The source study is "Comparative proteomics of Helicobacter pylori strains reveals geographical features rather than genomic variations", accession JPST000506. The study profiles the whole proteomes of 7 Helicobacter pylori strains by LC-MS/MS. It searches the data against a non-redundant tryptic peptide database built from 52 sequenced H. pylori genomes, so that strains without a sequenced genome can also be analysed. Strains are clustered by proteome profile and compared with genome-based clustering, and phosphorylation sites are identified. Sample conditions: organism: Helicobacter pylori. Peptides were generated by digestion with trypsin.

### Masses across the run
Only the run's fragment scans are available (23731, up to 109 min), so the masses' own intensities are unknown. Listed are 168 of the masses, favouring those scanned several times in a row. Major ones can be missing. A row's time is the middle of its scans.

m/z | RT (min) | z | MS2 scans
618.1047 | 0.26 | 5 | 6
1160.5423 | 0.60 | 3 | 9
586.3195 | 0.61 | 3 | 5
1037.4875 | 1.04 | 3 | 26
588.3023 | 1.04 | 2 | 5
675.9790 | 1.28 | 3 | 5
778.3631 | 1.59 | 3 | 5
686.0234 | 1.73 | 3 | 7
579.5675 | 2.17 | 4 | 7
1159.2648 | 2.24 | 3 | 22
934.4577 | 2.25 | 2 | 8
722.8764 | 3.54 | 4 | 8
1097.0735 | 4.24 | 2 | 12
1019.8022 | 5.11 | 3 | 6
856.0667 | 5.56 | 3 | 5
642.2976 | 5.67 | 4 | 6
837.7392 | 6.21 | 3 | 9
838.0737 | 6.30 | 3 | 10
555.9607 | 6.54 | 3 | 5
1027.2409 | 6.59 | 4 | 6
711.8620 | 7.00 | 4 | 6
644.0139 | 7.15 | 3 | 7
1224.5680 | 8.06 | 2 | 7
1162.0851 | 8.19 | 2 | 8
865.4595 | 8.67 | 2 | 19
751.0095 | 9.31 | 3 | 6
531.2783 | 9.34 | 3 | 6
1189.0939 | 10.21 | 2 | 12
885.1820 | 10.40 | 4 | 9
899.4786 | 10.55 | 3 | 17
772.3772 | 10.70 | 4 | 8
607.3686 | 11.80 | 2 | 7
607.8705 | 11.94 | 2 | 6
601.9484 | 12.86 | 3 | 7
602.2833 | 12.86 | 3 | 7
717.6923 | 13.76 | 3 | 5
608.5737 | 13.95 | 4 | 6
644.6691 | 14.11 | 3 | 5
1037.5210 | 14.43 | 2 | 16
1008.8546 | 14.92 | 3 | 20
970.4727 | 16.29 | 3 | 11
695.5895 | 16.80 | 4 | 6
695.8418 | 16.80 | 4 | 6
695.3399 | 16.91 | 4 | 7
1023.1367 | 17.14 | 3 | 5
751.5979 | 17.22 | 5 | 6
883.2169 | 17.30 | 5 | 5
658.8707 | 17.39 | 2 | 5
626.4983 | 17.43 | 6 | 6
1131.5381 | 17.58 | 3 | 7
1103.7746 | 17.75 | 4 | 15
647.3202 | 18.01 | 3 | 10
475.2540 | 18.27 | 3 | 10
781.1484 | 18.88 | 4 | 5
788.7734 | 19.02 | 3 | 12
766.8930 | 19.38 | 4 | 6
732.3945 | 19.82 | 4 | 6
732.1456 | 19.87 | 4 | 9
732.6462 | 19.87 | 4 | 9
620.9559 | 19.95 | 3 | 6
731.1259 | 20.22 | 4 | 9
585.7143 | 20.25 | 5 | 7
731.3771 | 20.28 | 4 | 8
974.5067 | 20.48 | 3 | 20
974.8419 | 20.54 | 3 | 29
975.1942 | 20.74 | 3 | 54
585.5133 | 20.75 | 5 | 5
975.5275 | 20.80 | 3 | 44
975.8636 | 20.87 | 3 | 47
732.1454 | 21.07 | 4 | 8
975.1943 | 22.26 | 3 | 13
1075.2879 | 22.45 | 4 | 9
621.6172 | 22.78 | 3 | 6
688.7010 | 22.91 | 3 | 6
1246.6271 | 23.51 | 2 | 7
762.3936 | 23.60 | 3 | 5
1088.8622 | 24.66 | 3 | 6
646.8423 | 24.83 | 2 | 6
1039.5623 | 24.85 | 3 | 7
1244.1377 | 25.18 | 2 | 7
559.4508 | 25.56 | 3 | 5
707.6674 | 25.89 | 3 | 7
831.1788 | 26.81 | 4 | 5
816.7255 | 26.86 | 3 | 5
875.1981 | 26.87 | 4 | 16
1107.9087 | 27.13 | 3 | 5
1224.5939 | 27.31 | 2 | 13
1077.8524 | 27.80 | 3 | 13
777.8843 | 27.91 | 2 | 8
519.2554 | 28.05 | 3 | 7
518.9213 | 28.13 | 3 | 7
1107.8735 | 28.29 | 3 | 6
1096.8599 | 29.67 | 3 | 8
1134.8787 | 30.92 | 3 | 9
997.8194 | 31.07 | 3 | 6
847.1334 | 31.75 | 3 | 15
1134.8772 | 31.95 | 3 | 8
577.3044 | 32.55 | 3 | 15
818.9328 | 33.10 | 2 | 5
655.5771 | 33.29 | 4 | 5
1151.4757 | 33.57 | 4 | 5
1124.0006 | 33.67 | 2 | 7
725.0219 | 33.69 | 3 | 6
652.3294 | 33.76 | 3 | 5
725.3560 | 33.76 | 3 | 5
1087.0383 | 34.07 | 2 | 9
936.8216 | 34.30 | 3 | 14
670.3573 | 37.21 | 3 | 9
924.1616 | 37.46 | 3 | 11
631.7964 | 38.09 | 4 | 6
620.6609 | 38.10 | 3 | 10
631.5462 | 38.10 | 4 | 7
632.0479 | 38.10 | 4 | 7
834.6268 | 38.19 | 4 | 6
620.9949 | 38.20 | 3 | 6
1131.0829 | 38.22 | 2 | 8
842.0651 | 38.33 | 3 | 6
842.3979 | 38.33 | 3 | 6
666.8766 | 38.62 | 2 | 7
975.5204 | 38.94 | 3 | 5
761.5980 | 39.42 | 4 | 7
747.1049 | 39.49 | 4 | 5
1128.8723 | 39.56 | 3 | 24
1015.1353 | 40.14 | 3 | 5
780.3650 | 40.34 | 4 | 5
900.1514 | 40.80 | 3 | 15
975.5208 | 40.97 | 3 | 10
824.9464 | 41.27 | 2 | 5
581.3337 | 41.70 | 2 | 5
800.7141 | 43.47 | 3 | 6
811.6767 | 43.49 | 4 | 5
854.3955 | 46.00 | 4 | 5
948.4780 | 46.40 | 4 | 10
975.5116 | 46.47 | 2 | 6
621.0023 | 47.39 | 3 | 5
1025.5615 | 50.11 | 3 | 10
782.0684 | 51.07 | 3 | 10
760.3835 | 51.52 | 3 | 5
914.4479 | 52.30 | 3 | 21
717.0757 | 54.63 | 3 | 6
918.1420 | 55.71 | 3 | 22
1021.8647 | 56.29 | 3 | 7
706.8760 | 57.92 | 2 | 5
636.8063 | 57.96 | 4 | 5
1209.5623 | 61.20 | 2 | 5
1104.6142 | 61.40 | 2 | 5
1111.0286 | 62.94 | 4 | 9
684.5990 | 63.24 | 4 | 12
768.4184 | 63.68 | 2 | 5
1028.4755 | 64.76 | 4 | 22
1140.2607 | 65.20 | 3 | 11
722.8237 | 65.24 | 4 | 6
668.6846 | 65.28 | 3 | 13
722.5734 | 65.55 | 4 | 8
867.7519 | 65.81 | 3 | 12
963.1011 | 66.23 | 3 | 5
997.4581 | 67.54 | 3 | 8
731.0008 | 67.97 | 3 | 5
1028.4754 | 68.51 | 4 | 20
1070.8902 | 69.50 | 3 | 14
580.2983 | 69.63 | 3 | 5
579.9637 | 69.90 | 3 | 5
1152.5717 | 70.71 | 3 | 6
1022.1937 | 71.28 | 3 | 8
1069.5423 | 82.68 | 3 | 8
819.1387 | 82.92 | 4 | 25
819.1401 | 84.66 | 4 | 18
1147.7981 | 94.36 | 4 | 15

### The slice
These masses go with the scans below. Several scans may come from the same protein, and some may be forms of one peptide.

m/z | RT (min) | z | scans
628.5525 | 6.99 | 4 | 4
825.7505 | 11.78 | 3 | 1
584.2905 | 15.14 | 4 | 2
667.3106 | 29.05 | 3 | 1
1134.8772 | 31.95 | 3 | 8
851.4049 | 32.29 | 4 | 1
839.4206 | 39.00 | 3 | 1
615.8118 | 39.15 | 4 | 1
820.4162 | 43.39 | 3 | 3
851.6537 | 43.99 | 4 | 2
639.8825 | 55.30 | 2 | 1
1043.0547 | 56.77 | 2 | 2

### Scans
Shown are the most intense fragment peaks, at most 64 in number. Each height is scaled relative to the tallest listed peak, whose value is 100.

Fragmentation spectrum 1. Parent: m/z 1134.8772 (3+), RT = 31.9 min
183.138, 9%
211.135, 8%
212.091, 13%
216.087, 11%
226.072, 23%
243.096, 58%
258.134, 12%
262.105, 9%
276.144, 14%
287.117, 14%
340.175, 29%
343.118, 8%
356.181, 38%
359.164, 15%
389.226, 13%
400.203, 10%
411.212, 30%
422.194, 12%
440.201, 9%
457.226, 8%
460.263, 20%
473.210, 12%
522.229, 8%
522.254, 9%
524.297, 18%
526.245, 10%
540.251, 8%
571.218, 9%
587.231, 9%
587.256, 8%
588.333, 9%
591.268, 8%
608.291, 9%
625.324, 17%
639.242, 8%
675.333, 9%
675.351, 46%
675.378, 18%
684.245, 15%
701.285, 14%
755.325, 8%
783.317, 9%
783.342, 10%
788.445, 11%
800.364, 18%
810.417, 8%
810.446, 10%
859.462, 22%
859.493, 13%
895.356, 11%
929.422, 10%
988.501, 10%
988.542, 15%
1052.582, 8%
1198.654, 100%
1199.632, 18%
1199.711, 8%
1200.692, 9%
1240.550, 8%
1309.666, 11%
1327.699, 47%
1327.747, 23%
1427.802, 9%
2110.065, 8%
Annotated peaks: 588.333 [y5] | 675.378 [y6 +S] | 788.445 [y7 +I] | 859.493 [y8 +A] | 988.542 [y9 +E] | 1198.654 [y11 +PL] | 1327.699 [y12 +E] | 2110.065 [y19-NH3] | 625.324 [b6-H2O] | 473.210 [int PNFN] | 587.256 [int PNFNN]
Sequences that fit:
* NQLTSVGDEGGFAPNFNNNVEPLEAISQAIEK | 60%

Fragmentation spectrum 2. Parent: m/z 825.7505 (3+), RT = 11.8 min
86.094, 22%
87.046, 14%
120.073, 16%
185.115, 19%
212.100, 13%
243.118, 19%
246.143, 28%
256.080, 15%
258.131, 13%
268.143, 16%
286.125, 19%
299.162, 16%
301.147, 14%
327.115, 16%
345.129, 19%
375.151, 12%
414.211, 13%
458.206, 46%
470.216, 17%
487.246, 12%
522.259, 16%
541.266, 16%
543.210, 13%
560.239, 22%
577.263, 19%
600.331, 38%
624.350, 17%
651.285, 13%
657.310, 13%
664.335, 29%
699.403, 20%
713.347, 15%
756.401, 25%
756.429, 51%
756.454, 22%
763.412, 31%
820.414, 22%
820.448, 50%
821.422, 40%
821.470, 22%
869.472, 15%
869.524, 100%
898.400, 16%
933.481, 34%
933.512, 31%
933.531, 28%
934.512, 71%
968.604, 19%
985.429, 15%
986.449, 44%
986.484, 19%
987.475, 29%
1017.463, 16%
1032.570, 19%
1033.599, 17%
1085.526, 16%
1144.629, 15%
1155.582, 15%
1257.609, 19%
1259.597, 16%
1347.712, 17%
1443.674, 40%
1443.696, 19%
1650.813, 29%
Annotated peaks: 664.335 [y6] | 763.412 [y7 +V] | 820.448 [y8 +G] | 933.512 [y9 +L] | 1032.570 [y10 +V] | 1017.463 [b10] | 1443.696 [b15] | 869.524 [y9-CH4SO] | 600.331 [y12-H2O++] | 86.094 [imm L/I]
Sequences that fit:
* ALDGTPNYANLGANAVLGVSM(+15.99)ALAR | 90%

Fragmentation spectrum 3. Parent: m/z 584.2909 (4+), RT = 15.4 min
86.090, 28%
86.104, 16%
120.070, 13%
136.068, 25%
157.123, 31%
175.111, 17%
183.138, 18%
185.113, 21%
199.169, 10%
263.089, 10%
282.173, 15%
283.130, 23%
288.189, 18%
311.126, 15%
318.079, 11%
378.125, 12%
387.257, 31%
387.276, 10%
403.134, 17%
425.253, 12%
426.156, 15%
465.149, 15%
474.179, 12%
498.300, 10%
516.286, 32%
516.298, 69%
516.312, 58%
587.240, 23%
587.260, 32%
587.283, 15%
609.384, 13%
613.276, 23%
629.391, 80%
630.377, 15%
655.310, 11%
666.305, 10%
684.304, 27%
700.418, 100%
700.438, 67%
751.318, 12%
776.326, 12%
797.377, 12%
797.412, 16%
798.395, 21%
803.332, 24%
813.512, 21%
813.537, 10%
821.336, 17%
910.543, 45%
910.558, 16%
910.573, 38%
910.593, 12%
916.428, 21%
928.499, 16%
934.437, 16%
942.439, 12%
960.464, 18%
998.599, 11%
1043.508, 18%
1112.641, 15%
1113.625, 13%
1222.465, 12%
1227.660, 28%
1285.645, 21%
Annotated peaks: 387.276 [y3 +VIR] | 516.312 [y4 +E] | 629.391 [y5 +L] | 700.438 [y6 +A] | 813.512 [y7 +L] | 910.573 [y8 +P] | 1112.641 [y10 +DS] | 1227.660 [y11 +D] | 587.260 [b6] | 797.412 [b8 +PI] | 960.464 [b9 +Y] | 498.300 [y4-H2O] | 283.130 [b3-NH3] | 666.305 [b7-H2O] | 942.439 [b9-H2O]
Sequences that fit:
* ALN(+0.98)GTEPIYFDDSPLALEVIR | 90%

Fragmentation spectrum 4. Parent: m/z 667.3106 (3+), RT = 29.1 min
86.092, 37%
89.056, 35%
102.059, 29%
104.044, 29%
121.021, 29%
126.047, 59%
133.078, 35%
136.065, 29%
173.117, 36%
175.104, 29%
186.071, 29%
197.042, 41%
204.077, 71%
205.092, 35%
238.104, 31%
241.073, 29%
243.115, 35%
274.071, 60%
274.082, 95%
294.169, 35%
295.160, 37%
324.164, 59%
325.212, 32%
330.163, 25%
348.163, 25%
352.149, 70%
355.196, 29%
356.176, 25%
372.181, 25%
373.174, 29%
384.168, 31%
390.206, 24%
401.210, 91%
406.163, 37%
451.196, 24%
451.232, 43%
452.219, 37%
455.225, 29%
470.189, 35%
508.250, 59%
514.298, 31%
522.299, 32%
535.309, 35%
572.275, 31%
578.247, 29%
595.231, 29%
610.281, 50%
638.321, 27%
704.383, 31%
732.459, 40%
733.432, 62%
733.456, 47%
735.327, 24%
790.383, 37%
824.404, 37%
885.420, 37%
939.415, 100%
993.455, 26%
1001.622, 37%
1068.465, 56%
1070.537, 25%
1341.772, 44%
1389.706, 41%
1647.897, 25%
Annotated peaks: 572.275 [y4] | 735.327 [y5 +Y] | 939.415 [y7 +GF] | 1068.465 [y8 +E] | 451.232 [b3 +(+57.02)-FFV] | 508.250 [b4 +G] | 704.383 [b6 +PV]
Sequences that fit:
* (+57.02)-FFVGPVVEEGFYYDFK | 40%

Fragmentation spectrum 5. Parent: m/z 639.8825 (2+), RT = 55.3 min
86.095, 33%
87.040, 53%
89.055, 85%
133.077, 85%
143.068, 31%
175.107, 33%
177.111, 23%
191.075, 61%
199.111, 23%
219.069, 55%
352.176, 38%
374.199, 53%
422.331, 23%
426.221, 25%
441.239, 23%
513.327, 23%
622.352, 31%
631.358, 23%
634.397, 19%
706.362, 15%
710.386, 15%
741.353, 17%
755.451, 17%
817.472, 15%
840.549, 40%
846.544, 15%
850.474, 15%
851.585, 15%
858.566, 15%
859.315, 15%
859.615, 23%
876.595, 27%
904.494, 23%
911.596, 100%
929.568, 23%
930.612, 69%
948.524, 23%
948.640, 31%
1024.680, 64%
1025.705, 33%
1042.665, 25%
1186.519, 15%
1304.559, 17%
Annotated peaks: no assignments
Sequences that fit: not identified

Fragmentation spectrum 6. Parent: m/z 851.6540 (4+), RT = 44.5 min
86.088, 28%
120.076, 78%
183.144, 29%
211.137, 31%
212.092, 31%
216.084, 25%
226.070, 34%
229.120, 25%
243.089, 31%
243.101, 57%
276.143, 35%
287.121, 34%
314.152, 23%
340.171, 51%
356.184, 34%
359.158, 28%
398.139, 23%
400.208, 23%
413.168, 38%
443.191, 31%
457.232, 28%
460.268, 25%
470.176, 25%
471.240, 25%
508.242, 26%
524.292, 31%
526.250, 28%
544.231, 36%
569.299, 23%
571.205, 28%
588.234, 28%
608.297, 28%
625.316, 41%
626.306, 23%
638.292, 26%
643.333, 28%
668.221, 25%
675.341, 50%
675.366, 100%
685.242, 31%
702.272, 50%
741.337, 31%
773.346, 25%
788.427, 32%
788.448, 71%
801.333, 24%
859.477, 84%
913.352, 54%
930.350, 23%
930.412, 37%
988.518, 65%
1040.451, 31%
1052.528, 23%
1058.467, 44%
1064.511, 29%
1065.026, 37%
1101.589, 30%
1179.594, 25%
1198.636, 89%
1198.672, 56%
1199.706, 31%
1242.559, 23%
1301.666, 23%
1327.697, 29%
Annotated peaks: 460.268 [y4] | 675.366 [y6 +SQ] | 788.448 [y7 +I] | 859.477 [y8 +A] | 988.518 [y9 +E] | 1101.589 [y10 +L] | 1198.672 [y11 +P] | 1327.697 [y12 +E] | 356.184 [b3 +NQL] | 457.232 [b4 +T] | 643.333 [b6 +SV] | 1058.467 [b11] | 526.250 [b5-H2O] | 625.316 [b6-H2O] | 626.306 [b6-NH3] | 1040.451 [b11-H2O]
Sequences that fit:
* NQLTSVGDEGGFAPNFNNNVEPLEAISQAIEK via the M+1 peak | 90%

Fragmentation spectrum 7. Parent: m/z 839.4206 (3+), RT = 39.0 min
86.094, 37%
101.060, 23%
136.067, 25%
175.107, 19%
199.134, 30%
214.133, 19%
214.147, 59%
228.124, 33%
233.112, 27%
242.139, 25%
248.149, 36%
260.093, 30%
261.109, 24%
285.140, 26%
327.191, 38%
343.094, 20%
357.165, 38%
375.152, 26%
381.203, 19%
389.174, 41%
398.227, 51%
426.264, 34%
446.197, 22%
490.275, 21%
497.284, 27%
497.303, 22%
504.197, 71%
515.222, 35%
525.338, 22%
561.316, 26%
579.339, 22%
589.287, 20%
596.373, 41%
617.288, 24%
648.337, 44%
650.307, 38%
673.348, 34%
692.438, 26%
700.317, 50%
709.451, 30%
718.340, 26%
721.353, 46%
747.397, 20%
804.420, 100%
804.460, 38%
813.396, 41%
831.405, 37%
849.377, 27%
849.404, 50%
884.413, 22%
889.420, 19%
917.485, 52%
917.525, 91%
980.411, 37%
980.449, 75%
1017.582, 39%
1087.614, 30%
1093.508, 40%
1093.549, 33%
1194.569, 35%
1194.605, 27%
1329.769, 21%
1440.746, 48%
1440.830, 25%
Annotated peaks: 561.316 [y5] | 917.525 [y9] | 1087.614 [y11 +AV] | 1194.605 [y24++] | 889.420 [b8] | 86.094 [imm L/I]
Sequences that fit:
* (+57.02)-ALDGTPNYANLGANAVLGVSMALAR | 30%

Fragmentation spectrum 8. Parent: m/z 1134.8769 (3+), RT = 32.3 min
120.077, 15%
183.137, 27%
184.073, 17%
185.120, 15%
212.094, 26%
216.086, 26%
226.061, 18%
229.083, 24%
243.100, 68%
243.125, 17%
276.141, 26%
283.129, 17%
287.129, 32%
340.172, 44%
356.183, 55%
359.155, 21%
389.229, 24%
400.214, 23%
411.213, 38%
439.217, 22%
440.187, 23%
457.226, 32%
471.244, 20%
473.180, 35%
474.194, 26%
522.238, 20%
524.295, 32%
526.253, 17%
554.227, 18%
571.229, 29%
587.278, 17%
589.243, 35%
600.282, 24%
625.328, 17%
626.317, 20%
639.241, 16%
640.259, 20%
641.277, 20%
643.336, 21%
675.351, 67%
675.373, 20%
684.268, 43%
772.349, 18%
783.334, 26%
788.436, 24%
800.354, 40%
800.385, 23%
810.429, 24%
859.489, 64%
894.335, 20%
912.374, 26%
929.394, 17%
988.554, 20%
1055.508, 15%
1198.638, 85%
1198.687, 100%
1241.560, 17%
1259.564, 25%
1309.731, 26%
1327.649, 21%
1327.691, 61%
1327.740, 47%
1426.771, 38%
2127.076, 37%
Annotated peaks: 675.373 [y6] | 788.436 [y7 +I] | 859.489 [y8 +A] | 1198.687 [y11 +PLE] | 1327.691 [y12 +E] | 1426.771 [y13 +V] | 2127.076 [y19] | 643.336 [b6] | 1055.508 [y19-NH3++] | 526.253 [b5-H2O] | 625.328 [b6-H2O] | 626.317 [b6-NH3] | 1259.564 [b13-NH3] | 359.155 [int SVGD]
Sequences that fit:
* NQLTSVGDEGGFAPNFNNNVEPLEAISQAIEK | 90%

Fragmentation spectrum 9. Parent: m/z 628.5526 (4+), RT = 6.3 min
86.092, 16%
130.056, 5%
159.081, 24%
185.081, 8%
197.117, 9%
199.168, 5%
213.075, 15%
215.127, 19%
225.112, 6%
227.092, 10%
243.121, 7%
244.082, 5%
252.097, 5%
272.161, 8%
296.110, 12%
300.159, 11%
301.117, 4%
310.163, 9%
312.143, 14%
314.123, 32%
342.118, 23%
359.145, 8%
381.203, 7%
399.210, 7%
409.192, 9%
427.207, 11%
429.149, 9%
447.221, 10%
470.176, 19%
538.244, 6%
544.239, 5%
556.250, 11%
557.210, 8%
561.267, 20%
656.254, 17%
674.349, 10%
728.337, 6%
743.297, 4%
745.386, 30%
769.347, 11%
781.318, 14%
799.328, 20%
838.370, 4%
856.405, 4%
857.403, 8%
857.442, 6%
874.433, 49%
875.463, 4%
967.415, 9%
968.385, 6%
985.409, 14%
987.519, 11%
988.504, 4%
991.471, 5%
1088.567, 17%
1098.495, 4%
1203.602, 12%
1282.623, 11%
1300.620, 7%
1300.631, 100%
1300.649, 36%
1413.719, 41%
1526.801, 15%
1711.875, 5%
Annotated peaks: 447.221 [y3 +HYK] | 561.267 [y4 +N] | 674.349 [y5 +I] | 745.386 [y6 +A] | 874.433 [y7 +E] | 987.519 [y8 +I] | 1088.567 [y9 +T] | 1203.602 [y10 +D] | 1300.649 [y11 +P] | 1413.719 [y12 +L] | 1526.801 [y13 +L] | 427.207 [b4] | 556.250 [b5 +E] | 799.328 [b7 +DQ] | 985.409 [b8 +W] | 1098.495 [b9 +L] | 544.239 [y4-NH3] | 856.405 [y7-H2O] | 857.403 [y7-NH3] | 1282.623 [y11-H2O] | 538.244 [b5-H2O] | 781.318 [b7-H2O] | 967.415 [b8-H2O] | 968.385 [b8-NH3] | 656.254 [int PEDQW]
Sequences that fit:
* ELSPEDQWLLPDTIEAINHYK | 75%

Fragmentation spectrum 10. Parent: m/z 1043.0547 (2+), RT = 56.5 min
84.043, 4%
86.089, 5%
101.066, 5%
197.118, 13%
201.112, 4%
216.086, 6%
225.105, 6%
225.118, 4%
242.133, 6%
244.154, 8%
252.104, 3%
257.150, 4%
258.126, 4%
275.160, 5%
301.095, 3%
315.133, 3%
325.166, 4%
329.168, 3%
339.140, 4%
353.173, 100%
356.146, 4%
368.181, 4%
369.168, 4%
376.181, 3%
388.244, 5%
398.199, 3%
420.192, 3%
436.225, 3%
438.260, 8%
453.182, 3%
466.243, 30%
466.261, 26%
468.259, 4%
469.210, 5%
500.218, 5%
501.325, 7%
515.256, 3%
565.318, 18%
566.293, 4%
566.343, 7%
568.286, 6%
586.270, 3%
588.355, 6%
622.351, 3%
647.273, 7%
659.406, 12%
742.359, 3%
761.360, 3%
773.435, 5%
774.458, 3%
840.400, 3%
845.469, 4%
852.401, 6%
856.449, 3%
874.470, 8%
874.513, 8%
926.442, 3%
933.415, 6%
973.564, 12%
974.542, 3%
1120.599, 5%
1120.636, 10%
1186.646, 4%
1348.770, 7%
Annotated peaks: 659.406 [y6] | 874.513 [y8 +TN] | 973.564 [y9 +V] | 1120.636 [y10 +F] | 1348.770 [y12 +DL] | 466.261 [b4] | 622.351 [b6 +VG] | 852.401 [b8 +DD] | 84.043 [a1]
Sequences that fit:
* (-17.03)-QIQLVGDDLFVTNASLLQK | 45%
* (-17.03)-QIQLVGDDLFVTNASILQK | 45%

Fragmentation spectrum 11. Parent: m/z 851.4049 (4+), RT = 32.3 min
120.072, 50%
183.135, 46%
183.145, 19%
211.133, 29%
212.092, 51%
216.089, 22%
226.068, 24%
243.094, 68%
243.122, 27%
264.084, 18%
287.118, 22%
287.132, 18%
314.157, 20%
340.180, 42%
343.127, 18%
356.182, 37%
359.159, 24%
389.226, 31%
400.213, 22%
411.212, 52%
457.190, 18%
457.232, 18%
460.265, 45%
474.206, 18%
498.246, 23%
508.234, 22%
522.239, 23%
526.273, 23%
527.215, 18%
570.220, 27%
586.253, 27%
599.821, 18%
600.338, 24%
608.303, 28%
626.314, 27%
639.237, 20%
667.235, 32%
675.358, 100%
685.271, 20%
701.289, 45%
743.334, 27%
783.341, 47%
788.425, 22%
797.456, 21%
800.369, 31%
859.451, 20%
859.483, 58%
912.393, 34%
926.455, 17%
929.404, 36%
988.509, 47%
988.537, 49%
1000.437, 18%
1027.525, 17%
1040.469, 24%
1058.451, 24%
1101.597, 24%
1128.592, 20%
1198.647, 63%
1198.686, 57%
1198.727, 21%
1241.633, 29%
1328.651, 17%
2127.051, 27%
The same neutral mass as scan 8, in a different charge state and at about the same time. Shared peaks include that scan's y6, y8, y11 and y19.
Annotated peaks: 460.265 [y4] | 675.358 [y6 +SQ] | 859.483 [y8 +AI] | 988.537 [y9 +E] | 1101.597 [y10 +L] | 1198.686 [y11 +P] | 599.821 [y11++] | 2127.051 [y19] | 457.232 [b4] | 1058.451 [b11] | 626.314 [b6-NH3] | 1040.469 [b11-H2O]
Sequences that fit:
* NQLTSVGDEGGFAPNFNNNVEPLEAISQAIEK | 60%

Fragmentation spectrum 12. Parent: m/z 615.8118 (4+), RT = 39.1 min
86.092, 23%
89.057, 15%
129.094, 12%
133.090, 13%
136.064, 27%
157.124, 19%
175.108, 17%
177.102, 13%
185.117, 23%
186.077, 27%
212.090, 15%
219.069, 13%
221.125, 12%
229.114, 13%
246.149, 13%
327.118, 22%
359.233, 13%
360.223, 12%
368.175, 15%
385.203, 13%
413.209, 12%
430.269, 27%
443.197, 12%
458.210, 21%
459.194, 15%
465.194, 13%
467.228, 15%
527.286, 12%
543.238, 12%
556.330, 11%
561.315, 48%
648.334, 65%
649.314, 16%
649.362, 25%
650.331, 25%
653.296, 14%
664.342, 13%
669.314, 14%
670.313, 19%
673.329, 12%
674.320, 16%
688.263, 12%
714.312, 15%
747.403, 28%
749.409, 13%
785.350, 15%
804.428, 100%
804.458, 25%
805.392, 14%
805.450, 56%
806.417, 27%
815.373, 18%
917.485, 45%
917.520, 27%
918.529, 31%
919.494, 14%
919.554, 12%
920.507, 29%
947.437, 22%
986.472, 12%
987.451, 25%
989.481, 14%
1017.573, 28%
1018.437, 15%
Annotated peaks: 246.149 [y2 +AR] | 359.233 [y3 +L] | 430.269 [y4 +A] | 561.315 [y5 +M] | 648.334 [y6 +S] | 747.403 [y7 +V] | 804.428 [y8 +G] | 917.520 [y9 +L] | 458.210 [b5] | 669.314 [b7 +PN] | 1018.437 [b10 +YAN(+0.98)] | 806.417 [y17-NH3++] | 918.529 [y9 isotope]
Sequences that fit:
* ALDGTPNYAN(+0.98)LGANAVLGVSMALAR | 50%
* ALDGTPNYANLGANAVLGVSMALAR via the M+1 peak | 15%
* ALDGTPN(+0.98)YANLGANAVLGVSMALAR | 15%
* ALDGTPNYANLGAN(+0.98)AVLGVSMALAR | 5%

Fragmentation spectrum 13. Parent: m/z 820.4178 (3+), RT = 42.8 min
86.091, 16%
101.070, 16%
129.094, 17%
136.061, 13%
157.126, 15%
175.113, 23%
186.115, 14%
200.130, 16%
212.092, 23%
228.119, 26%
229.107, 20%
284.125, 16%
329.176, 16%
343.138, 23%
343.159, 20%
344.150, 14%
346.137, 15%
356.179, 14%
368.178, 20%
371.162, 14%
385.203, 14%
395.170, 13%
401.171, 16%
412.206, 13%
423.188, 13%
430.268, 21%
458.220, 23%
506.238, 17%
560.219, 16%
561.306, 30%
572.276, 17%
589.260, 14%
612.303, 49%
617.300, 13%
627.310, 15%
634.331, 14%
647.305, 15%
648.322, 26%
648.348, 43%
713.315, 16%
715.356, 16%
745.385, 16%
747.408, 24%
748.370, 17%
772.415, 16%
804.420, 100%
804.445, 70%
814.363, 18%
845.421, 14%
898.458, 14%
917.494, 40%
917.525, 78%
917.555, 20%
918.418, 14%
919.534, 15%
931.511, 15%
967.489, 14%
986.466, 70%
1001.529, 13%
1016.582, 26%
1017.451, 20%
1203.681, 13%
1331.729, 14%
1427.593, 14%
Relative to scan 2, the neutral mass is about 16.00 Da lighter. Recurring here: scan 2's b10. Moved by the same mass: that scan's y6 to 648.348, y7 to 747.408, y8 to 804.445, y9 to 917.525, y10 to 1016.582.
Annotated peaks: 430.268 [y4] | 561.306 [y5 +M] | 648.348 [y6 +S] | 747.408 [y7 +V] | 804.445 [y8 +G] | 917.525 [y9 +L] | 1016.582 [y10 +V] | 1001.529 [y20++] | 458.220 [b5] | 1017.451 [b10] | 814.363 [b8-H2O]
Sequences that fit:
* ALDGTPNYANLGANAVLGVSMALAR | 90%

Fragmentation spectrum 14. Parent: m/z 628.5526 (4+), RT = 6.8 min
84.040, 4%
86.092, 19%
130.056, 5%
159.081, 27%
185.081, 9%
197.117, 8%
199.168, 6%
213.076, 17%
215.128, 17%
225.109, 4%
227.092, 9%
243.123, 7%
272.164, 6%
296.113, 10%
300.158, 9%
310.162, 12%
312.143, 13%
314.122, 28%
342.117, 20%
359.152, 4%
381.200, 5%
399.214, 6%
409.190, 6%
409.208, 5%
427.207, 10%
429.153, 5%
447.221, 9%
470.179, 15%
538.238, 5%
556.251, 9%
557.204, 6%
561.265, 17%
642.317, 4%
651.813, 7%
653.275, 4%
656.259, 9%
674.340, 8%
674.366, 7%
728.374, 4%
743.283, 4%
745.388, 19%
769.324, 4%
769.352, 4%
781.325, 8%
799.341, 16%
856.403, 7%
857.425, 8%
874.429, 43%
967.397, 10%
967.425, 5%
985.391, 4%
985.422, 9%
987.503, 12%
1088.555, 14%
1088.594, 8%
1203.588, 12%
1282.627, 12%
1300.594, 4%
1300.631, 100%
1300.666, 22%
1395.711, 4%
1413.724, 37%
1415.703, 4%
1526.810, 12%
Annotated peaks: 561.265 [y4] | 674.366 [y5 +I] | 745.388 [y6 +A] | 874.429 [y7 +E] | 987.503 [y8 +I] | 1088.555 [y9 +T] | 1203.588 [y10 +D] | 1300.666 [y11 +P] | 1413.724 [y12 +L] | 1526.810 [y13 +L] | 427.207 [b4] | 556.251 [b5 +E] | 799.341 [b7 +DQ] | 985.422 [b8 +W] | 728.374 [y6-NH3] | 857.425 [y7-NH3] | 1282.627 [y11-H2O] | 642.317 [y11-NH3++] | 1395.711 [y12-H2O] | 409.208 [b4-H2O] | 538.238 [b5-H2O] | 653.275 [b6-H2O] | 781.325 [b7-H2O] | 967.425 [b8-H2O] | 656.259 [int PEDQW]
Sequences that fit:
* ELSPEDQWLLPDTIEAINHYK | 75%

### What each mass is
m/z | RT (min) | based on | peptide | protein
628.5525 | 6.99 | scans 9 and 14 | ELSPEDQWLLPDTIEAINHYK (uncertain) | -
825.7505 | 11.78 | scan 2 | ALDGTPNYANLGANAVLGVSM(+15.99)ALAR | eno
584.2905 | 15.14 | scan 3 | ALN(+0.98)GTEPIYFDDSPLALEVIR | thrS
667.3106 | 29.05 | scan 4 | (+57.02)-FFVGPVVEEGFYYDFK (only a guess) | thrS, if the peptide is right
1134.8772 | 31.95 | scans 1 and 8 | NQLTSVGDEGGFAPNFNNNVEPLEAISQAIEK | a variant or close relative of eno
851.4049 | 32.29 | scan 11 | NQLTSVGDEGGFAPNFNNNVEPLEAISQAIEK (uncertain) | a variant or close relative of eno, if the peptide is right
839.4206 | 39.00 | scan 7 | (+57.02)-ALDGTPNYANLGANAVLGVSMALAR (only a guess) | eno, if the peptide is right
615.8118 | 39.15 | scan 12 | ALDGTPNYAN(+0.98)LGANAVLGVSMALAR (modification uncertain) | eno
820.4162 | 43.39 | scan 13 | ALDGTPNYANLGANAVLGVSMALAR | eno
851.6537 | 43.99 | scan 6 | NQLTSVGDEGGFAPNFNNNVEPLEAISQAIEK via the M+1 peak | a variant or close relative of eno
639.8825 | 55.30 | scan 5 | not assigned | -
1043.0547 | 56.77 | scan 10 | (-17.03)-QIQLVGDDLFVTNASLLQK (I or L uncertain) | eno

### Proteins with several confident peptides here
- Scans 2, 6, 8, 10, 12 and 13: 3 peptides of Enolase (eno, P48285) or of its close relatives. Scans 1, 7 and 11 may belong here too.